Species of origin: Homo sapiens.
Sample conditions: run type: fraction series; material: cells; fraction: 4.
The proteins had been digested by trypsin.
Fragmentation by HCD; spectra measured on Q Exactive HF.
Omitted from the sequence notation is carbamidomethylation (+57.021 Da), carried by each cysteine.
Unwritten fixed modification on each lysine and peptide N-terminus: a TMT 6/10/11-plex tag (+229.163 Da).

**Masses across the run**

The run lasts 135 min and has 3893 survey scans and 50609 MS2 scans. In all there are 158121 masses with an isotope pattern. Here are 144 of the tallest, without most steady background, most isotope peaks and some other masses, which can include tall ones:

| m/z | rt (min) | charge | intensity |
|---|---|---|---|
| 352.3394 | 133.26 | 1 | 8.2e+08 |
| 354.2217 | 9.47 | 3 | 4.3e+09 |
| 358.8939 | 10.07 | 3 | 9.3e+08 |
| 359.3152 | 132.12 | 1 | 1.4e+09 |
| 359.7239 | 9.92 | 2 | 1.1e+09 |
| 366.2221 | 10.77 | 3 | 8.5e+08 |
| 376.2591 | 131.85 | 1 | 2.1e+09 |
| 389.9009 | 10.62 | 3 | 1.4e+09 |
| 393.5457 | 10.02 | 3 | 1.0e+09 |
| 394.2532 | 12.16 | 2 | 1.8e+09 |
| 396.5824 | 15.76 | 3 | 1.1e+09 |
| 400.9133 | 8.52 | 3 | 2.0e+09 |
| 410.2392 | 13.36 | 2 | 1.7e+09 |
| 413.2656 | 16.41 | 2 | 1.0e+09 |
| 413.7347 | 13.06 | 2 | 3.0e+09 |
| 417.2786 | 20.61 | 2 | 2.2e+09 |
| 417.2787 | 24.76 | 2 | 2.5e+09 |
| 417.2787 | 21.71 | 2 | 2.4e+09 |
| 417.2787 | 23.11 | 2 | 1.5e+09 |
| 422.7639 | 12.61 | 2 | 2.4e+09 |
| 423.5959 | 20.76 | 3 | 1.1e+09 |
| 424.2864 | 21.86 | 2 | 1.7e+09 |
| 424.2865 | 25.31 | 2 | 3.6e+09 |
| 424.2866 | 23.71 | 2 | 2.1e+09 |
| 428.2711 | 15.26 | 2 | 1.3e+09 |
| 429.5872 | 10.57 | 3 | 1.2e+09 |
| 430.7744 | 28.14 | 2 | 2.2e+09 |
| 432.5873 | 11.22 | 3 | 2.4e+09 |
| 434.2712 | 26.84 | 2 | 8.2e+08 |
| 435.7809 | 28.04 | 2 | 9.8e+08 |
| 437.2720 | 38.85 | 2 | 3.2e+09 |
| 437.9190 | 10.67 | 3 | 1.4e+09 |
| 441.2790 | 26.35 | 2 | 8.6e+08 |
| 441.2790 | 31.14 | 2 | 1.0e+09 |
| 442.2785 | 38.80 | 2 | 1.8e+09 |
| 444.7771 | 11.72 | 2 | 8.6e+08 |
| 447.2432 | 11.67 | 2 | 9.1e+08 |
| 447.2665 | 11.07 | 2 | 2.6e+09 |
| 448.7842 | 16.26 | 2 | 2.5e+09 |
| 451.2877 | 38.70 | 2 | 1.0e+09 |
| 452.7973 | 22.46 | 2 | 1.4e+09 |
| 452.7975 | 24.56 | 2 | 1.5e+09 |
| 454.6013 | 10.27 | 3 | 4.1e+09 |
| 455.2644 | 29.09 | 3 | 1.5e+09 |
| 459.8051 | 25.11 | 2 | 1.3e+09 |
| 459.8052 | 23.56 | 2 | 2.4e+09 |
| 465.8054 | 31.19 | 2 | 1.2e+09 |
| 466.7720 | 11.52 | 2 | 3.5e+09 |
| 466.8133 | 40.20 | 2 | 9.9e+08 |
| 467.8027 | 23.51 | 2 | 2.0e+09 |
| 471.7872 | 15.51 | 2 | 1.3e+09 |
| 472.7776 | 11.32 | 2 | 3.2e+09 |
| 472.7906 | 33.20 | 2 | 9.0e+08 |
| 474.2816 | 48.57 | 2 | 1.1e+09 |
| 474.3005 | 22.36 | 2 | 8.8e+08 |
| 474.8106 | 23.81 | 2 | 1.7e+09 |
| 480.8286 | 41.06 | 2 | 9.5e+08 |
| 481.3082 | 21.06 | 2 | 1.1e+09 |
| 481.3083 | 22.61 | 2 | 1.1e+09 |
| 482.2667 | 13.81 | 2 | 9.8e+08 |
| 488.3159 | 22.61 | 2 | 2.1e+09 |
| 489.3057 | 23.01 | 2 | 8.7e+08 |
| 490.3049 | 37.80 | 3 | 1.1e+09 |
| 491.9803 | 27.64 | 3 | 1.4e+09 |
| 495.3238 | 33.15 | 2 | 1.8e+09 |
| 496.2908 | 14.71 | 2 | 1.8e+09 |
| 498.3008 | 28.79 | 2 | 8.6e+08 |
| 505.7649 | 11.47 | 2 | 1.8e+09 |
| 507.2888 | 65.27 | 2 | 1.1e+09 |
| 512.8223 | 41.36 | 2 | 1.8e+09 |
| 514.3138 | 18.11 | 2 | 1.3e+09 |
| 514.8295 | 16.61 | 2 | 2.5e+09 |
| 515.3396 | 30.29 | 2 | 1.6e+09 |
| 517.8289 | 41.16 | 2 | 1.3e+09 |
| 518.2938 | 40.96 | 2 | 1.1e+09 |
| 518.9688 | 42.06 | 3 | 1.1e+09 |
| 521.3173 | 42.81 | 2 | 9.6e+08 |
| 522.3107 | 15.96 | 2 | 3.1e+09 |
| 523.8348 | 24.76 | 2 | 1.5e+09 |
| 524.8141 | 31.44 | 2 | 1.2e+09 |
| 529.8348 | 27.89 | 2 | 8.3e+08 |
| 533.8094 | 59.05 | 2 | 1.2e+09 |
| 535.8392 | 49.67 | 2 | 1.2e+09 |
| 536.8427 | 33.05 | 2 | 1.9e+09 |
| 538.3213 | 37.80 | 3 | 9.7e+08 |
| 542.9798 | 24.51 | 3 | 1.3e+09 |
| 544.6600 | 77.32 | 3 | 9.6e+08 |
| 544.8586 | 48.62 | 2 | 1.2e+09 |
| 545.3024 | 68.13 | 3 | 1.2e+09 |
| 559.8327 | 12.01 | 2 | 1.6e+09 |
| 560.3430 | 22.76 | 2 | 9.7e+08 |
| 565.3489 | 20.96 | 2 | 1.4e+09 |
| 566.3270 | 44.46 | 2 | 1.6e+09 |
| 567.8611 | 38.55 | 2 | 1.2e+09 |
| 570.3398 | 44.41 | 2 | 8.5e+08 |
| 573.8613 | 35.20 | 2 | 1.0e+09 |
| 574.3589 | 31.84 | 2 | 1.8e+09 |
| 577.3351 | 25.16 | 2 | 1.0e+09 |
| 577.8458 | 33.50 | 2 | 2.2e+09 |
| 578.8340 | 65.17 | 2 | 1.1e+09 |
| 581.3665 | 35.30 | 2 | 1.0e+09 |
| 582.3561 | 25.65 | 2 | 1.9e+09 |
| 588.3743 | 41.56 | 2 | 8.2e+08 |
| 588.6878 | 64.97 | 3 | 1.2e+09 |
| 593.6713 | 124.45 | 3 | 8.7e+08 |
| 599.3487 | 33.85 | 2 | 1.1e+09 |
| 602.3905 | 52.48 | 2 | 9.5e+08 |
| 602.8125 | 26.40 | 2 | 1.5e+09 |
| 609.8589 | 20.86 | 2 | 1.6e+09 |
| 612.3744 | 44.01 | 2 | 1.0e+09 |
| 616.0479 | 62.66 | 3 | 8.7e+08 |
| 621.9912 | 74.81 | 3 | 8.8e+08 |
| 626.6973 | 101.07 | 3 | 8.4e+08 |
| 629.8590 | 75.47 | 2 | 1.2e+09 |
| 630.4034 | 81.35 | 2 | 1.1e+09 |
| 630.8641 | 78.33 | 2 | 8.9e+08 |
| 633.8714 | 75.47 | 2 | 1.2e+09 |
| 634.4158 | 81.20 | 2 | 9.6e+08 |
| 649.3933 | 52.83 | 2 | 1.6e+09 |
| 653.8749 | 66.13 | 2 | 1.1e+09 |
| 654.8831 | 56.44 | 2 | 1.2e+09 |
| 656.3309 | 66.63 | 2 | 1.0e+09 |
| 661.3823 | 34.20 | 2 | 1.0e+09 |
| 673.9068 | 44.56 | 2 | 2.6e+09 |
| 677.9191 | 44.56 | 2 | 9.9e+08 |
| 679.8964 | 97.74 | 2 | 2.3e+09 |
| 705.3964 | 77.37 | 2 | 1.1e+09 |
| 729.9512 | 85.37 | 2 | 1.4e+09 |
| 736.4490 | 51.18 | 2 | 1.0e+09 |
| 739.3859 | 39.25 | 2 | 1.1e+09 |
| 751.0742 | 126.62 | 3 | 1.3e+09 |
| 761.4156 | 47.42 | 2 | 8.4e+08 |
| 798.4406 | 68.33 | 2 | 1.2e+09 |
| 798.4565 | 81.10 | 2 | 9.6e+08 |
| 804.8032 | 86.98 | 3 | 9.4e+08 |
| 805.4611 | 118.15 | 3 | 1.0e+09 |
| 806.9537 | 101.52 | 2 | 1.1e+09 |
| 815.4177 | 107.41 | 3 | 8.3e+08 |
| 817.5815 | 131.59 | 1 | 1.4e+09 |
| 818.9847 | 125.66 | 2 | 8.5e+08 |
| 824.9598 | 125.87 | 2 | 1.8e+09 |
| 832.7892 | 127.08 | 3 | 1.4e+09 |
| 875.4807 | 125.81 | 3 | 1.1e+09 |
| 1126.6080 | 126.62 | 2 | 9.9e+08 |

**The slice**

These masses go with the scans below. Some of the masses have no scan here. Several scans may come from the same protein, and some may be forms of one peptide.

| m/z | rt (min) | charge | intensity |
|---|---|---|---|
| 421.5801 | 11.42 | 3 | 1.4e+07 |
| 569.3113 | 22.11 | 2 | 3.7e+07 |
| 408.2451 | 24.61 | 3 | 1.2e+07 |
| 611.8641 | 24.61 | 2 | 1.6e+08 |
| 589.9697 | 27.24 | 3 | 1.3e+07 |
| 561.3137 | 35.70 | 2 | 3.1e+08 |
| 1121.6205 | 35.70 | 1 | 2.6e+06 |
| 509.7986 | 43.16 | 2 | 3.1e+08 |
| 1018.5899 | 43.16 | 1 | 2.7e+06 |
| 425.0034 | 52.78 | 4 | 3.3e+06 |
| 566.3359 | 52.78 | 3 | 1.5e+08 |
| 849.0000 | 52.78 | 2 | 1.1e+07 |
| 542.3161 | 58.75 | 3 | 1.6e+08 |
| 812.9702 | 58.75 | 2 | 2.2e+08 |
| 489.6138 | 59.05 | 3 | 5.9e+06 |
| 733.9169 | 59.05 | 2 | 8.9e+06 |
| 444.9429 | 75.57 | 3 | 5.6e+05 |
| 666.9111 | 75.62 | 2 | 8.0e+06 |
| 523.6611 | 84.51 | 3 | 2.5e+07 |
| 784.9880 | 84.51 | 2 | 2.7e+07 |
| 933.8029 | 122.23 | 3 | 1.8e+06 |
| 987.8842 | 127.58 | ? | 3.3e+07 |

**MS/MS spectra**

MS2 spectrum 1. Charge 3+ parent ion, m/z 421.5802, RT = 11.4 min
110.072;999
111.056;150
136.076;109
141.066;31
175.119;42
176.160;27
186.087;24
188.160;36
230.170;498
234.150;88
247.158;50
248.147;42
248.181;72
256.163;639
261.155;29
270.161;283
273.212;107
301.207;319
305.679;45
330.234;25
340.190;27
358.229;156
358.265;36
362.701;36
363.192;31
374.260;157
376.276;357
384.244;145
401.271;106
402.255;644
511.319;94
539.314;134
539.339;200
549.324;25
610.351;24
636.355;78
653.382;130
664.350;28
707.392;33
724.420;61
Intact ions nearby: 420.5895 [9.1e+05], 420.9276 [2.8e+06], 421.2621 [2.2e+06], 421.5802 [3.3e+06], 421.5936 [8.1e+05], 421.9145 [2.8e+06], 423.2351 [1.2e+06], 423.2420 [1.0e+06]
Explained peaks:
* 110.07 = imm. H
* 136.08 = imm. Y
* 186.09 = AN internal
* 230.17 = intact tag
* 261.16 = b3-18^2+
* 270.16 = b3^2+
* 273.21 = a1
* 301.21 = b1
* 305.68 = b4^2+
* 358.27 = y1-18
* 362.70 = b5^2+
* 374.26 = a2
* 376.28 = y1
* 384.24 = b2-18
* 402.26 = b2
* 511.32 = a3
* 539.31 = b3
* 539.34 = y2
* 610.35 = b4
* 636.36 = y3-17
* 653.38 = y3
* 707.39 = y4-17
* 724.42 = y4
Peptide candidates: {"ATHANYK": "99%"}
Source protein: Huntingtin (HTT, P42858)

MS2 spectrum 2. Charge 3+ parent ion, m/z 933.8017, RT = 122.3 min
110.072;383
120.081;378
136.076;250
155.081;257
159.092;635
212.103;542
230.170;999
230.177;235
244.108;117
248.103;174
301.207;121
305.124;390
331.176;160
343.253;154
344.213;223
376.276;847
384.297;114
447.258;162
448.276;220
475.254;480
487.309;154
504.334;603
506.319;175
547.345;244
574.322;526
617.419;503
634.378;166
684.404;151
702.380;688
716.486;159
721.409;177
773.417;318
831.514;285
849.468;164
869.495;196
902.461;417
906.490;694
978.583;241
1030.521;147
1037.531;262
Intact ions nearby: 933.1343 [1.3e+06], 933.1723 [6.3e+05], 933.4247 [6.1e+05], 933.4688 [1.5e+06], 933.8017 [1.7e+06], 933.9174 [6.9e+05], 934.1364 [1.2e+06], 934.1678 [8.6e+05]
Explained peaks:
* 120.08 = imm. F
* 159.09 = imm. W
* 230.17 = intact tag
* 244.11 = GW internal
* 344.21 = b1
* 376.28 = y1
* 447.26 = a2
* 475.25 = b2
* 487.31 = y2-17
* 504.33 = y2
* 574.32 = b3
* 617.42 = y3
* 702.38 = b4
* 716.49 = y4
* 773.42 = b5
* 831.51 = y5
* 902.46 = b6
* 978.58 = y6
* 1030.52 = b7
Peptide candidates: {"NMVQAEQENDTSGWFDVLQK picked at isotope +2": "90%", "NMVQAEQEN(deam)DTSGWFDVLQK picked at isotope +1": "5%"}
The extra dalton could be deamidation or an isotope peak.
Source protein: Huntingtin (HTT, P42858)

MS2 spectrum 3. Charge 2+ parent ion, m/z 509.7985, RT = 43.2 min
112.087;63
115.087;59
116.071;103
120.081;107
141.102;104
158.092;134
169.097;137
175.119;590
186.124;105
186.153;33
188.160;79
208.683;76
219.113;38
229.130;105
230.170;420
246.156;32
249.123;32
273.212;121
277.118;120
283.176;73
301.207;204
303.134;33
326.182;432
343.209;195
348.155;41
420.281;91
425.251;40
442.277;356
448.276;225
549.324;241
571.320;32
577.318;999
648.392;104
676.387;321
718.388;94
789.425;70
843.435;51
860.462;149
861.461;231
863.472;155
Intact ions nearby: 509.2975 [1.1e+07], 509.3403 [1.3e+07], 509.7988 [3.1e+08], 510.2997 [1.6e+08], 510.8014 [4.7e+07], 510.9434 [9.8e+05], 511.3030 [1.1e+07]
Explained peaks:
* 112.09 = imm. R-17
* 120.08 = imm. F
* 141.10 = PA-28 internal
* 158.09 = y1-17
* 169.10 = PA internal
* 175.12 = y1
* 229.13 = y2-17
* 230.17 = intact tag
* 246.16 = y2
* 249.12 = FE-28 internal
* 273.21 = a1
* 277.12 = FE internal
* 301.21 = b1
* 326.18 = y3-17
* 343.21 = y3
* 420.28 = a2
* 425.25 = y4-17
* 442.28 = y4
* 448.28 = b2
* 549.32 = a3
* 571.32 = y5
* 577.32 = b3
* 648.39 = a4
* 676.39 = b4
* 718.39 = y6
Peptide candidates: {"AFEVPAR": "99%"}
Source protein: Villin-1 (VIL1, P09327)

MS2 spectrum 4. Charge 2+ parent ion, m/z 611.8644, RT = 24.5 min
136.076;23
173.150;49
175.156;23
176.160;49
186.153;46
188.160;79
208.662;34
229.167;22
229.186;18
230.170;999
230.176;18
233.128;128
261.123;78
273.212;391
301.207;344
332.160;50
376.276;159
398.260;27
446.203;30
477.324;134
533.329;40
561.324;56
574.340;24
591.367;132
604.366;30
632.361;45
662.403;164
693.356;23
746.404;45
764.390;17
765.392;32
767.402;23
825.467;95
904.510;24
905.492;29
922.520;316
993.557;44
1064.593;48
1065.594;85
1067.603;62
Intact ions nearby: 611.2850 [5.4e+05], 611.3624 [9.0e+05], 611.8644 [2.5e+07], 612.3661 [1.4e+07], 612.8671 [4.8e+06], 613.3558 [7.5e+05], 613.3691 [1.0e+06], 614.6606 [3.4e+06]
Explained peaks:
* 136.08 = imm. Y
* 230.17 = intact tag
* 233.13 = PY-28 internal
* 261.12 = PY internal
* 273.21 = a1
* 301.21 = b1
* 332.16 = PYA internal
* 376.28 = y1
* 398.26 = b2
* 446.20 = PYAN internal
* 477.32 = y2
* 533.33 = a3
* 561.32 = b3
* 574.34 = y3-17
* 591.37 = y3
* 604.37 = a4
* 632.36 = b4
* 662.40 = y4
* 746.40 = b5
* 825.47 = y5
* 904.51 = y6-18
* 905.49 = y6-17
* 922.52 = y6
Peptide candidates: {"APYANTK": "99%"}
Source protein: Villin-1 (VIL1, P09327)

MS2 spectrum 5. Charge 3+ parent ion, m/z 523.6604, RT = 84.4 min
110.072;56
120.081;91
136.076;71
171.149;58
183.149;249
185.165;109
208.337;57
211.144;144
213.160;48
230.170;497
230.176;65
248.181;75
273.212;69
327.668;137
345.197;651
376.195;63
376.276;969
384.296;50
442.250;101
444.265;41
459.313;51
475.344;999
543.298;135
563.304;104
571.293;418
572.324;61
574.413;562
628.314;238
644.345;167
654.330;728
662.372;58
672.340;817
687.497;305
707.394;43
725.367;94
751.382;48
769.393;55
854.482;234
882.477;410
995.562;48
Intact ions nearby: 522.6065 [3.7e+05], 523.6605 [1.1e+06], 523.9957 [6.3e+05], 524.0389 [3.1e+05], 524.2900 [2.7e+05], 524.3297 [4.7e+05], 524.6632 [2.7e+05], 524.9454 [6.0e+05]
Explained peaks:
* 183.15 = PI-28 internal
* 185.17 = IV-28 internal
* 211.14 = PI internal
* 213.16 = IV internal
* 230.17 = intact tag
* 345.20 = b1
* 376.28 = y1
* 442.25 = b2
* 475.34 = y2
* 543.30 = a3
* 571.29 = b3
* 574.41 = y3
* 644.35 = a4
* 654.33 = b4-18
* 672.34 = b4
* 687.50 = y4
* 751.38 = b5-18
* 769.39 = b5
* 854.48 = a6
* 882.48 = b6
* 995.56 = b7
Peptide candidates: {"DPETPIIVVK": "99%"}
Source protein: Villin-1 (VIL1, P09327)

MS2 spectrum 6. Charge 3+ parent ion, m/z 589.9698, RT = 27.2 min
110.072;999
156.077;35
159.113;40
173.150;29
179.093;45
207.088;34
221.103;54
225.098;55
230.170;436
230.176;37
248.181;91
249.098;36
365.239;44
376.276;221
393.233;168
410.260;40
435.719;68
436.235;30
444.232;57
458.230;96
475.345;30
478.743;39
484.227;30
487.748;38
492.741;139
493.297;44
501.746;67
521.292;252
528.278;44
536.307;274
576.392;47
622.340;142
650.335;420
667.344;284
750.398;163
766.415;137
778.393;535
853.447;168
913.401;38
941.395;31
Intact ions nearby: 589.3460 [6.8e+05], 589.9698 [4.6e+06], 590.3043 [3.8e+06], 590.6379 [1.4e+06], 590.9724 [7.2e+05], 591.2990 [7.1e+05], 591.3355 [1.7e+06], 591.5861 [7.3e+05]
Explained peaks:
* 110.07 = imm. H
* 207.09 = HS-18 internal
* 225.10 = HS internal
* 230.17 = intact tag
* 365.24 = a1
* 376.28 = y1
* 393.23 = b1
* 458.23 = b5^2+
* 492.74 = b6-18^2+
* 493.30 = a2
* 501.75 = b6^2+
* 521.29 = b2
* 536.31 = y2
* 622.34 = a3
* 650.34 = b3
* 667.34 = y3
* 750.40 = a4
* 766.42 = y4
* 778.39 = b4
* 853.45 = y5
Peptide candidates: {"YQEQHSVMCK": "99%"}
Source protein: Peroxisomal biogenesis factor 19 (PEX19, P40855)

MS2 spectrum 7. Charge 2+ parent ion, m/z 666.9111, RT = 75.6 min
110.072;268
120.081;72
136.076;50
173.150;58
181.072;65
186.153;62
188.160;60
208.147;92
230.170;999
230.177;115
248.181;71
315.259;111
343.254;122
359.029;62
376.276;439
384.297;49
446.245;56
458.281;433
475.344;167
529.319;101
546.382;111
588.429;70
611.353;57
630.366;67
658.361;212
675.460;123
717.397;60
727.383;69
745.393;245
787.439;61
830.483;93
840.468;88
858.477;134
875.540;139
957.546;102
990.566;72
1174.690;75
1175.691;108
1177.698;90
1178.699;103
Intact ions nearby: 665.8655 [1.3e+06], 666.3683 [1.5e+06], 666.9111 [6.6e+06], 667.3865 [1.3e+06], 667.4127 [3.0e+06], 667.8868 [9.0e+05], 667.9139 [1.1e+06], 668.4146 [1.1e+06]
Explained peaks:
* 230.17 = intact tag
* 315.26 = a1
* 343.25 = b1
* 376.28 = y1
* 458.28 = b2
* 475.34 = y2
* 529.32 = b3
* 588.43 = y3
* 630.37 = a4
* 658.36 = b4
* 675.46 = y4
* 717.40 = a5
* 727.38 = b5-18
* 745.39 = b5
* 830.48 = a6
* 840.47 = b6-18
* 858.48 = b6
* 875.54 = y6
* 957.55 = b7
* 990.57 = y7
Peptide candidates: {"LDAESLVK": "99%"}
Source protein: Huntingtin (HTT, P42858)

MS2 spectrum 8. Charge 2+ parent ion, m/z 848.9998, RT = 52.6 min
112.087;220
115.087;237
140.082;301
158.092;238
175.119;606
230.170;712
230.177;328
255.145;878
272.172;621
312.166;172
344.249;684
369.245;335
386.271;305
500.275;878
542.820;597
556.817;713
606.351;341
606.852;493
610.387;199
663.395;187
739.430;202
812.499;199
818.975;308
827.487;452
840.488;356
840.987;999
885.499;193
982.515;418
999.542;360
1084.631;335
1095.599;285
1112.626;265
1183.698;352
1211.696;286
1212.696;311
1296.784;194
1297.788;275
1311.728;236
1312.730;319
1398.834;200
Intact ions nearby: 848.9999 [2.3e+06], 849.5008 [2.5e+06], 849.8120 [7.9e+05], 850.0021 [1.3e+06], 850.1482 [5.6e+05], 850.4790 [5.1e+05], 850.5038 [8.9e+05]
Explained peaks:
* 112.09 = imm. R-17
* 158.09 = y1-17
* 175.12 = y1
* 230.17 = intact tag
* 255.15 = y2-17
* 272.17 = y2
* 386.27 = b1
* 500.28 = b6^2+
* 556.82 = b7^2+
* 606.35 = b8^2+
* 606.85 = b8^2+ iso1
* 610.39 = b3-17
* 739.43 = b4-17
* 812.50 = y7
* 840.49 = precursor-17^2+
* 885.50 = b5
* 982.52 = b6-17
* 999.54 = b6
* 1084.63 = a7
* 1095.60 = b7-17
* 1112.63 = b7
* 1183.70 = a8
* 1211.70 = b8
* 1212.70 = b8 iso1
* 1311.73 = y11
* 1312.73 = y11 iso1
Peptide candidates: {"RLQEENLVITPR": "99%"}
Source protein: Villin-1 (VIL1, P09327)

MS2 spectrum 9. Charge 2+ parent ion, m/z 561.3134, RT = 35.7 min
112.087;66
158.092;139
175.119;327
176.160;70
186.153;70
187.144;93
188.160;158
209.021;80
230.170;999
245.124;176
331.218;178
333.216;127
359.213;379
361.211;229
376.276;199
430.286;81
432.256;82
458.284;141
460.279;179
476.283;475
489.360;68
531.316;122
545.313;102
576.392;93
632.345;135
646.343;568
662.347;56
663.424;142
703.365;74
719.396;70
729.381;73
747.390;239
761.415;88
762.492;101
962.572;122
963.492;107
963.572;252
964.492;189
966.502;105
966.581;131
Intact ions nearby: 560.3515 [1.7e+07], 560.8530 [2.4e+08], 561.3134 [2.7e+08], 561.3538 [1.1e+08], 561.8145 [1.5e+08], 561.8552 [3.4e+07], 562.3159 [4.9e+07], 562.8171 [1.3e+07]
Explained peaks:
* 112.09 = imm. R-17
* 158.09 = y1-17
* 175.12 = y1
* 230.17 = intact tag
* 245.12 = y2-17
* 333.22 = a1
* 361.21 = b1
* 460.28 = b2
* 476.28 = y4
* 531.32 = b3
* 646.34 = b4
* 662.35 = y6
* 719.40 = a5
* 729.38 = b5-18
* 747.39 = b5
* 761.42 = y7
Peptide candidates: {"MVADTISR": "99%"}
Source protein: Villin-1 (VIL1, P09327)

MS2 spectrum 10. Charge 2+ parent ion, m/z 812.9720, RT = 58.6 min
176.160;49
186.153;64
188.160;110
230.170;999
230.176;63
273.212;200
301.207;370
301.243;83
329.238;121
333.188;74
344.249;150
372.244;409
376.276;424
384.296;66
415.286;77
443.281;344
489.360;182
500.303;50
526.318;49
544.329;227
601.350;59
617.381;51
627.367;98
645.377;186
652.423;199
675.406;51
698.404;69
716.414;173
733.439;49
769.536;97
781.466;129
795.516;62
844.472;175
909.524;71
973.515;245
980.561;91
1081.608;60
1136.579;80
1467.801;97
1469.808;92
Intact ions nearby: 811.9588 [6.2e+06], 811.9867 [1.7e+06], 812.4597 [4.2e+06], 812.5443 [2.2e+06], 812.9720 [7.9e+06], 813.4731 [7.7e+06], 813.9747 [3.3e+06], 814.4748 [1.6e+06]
Explained peaks:
* 230.17 = intact tag
* 273.21 = a1
* 301.21 = b1
* 344.25 = a2
* 372.24 = b2
* 376.28 = y1
* 415.29 = a3
* 443.28 = b3
* 489.36 = y2
* 526.32 = b4-18
* 544.33 = b4
* 617.38 = a5
* 627.37 = b5-18
* 645.38 = b5
* 652.42 = y3
* 698.40 = b6-18
* 716.41 = b6
* 781.47 = y4
* 844.47 = b7
* 909.52 = y5
* 973.52 = b8
* 980.56 = y6
* 1081.61 = y7
* 1136.58 = b9
Peptide candidates: {"AAATTAQEYLK": "99%"}
Source protein: Villin-1 (VIL1, P09327)

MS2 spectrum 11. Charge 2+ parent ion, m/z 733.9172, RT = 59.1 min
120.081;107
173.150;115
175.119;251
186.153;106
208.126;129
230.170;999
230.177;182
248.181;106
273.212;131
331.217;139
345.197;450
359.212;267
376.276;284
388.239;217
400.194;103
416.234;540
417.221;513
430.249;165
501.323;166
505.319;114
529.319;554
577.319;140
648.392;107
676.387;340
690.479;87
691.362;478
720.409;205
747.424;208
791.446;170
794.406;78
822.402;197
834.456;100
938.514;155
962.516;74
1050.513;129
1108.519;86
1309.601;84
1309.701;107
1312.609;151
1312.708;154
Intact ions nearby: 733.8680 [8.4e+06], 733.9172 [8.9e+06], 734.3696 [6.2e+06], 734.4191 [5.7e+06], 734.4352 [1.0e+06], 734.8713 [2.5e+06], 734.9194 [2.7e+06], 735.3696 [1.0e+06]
Explained peaks:
* 120.08 = imm. F
* 230.17 = intact tag
* 345.20 = b1
* 376.28 = y1
* 388.24 = a2
* 416.23 = b2
* 501.32 = a3
* 505.32 = y2
* 529.32 = b3
* 648.39 = a4
* 676.39 = b4
* 720.41 = y4
* 747.42 = b5
* 791.45 = y5
* 834.46 = b6
* 938.51 = y6
* 962.52 = b7
Peptide candidates: {"DALFASQEK": "99%"}
Source protein: Peroxisomal biogenesis factor 19 (PEX19, P40855)
Looks chimeric with: EAFNMIDQNR [z=2] - y1 175.12, y3 417.22, b2 430.25, b3 577.32, b4 691.36, b5 822.40, b7 1050.51, y9 1108.52

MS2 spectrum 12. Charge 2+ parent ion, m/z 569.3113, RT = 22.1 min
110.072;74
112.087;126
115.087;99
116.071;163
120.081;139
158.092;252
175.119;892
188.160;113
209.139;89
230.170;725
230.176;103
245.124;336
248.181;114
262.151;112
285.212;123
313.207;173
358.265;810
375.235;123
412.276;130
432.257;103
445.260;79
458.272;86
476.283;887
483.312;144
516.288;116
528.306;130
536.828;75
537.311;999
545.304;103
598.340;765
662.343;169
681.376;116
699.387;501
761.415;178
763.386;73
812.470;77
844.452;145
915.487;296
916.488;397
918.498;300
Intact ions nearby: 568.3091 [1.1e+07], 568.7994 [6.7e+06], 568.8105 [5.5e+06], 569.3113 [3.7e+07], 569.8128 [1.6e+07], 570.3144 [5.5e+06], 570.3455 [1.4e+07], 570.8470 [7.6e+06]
Relative to scan 9, the neutral mass is about 16.00 Da heavier. Recurring here: that scan's y1 and y7. Moved by the same mass: scan 9's b4 to 662.34, b5 to 763.39.
Explained peaks:
* 112.09 = imm. R-17
* 158.09 = y1-17
* 175.12 = y1
* 230.17 = intact tag
* 245.12 = y2-17
* 262.15 = y2
* 375.24 = y3
* 412.28 = b2-64
* 458.27 = y4-18
* 483.31 = b3-64
* 537.31 = precursor-64^2+
* 598.34 = b4-64
* 662.34 = b4
* 699.39 = b5-64
* 761.42 = y7
* 763.39 = b5
* 812.47 = b6-64
Peptide candidates: {"M(ox)VADTISR": "99%"}
Source protein: Villin-1 (VIL1, P09327)

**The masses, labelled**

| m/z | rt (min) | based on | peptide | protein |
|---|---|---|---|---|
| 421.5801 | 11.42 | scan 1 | ATHANYK | HTT |
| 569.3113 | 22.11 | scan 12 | M(ox)VADTISR | VIL1 |
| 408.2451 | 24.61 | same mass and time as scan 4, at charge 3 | APYANTK | VIL1 |
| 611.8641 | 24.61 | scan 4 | APYANTK | VIL1 |
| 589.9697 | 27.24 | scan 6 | YQEQHSVMCK | PEX19 |
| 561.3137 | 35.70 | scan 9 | MVADTISR | VIL1 |
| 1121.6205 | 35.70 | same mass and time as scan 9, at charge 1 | MVADTISR | VIL1 |
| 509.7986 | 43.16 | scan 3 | AFEVPAR | VIL1 |
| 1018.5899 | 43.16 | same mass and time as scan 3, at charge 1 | AFEVPAR | VIL1 |
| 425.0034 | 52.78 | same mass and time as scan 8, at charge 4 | RLQEENLVITPR | VIL1 |
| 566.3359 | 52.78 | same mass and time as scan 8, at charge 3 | RLQEENLVITPR | VIL1 |
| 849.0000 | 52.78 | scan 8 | RLQEENLVITPR | VIL1 |
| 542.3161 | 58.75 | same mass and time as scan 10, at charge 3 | AAATTAQEYLK | VIL1 |
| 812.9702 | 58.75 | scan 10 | AAATTAQEYLK | VIL1 |
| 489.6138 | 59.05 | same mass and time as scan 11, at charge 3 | DALFASQEK | PEX19 |
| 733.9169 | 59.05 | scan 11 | DALFASQEK | PEX19 |
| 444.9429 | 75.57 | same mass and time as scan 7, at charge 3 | LDAESLVK | HTT |
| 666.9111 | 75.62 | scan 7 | LDAESLVK | HTT |
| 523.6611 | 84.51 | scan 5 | DPETPIIVVK | VIL1 |
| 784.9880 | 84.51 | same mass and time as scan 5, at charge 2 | DPETPIIVVK | VIL1 |
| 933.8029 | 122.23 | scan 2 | NMVQAEQENDTSGWFDVLQK picked at isotope +2 | HTT |
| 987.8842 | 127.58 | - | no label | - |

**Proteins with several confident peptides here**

- Scans 1, 2 and 7: 3 peptides of Huntingtin (HTT, P42858). These scans cover residues 1245-1251, 1377-1396 and 2894-2901 of its 3142 residues.
- Scans 3, 4, 5, 8, 9, 10 and 12: 6 peptides of Villin-1 (VIL1, P09327). These scans cover residues 530-536, 572-579, 602-620, 673-683 and 690-699 of its 827 residues.
- Scans 6 and 11: 2 peptides of Peroxisomal biogenesis factor 19 (PEX19, P40855). These scans cover residues 61-69 and 218-227 of its 299 residues.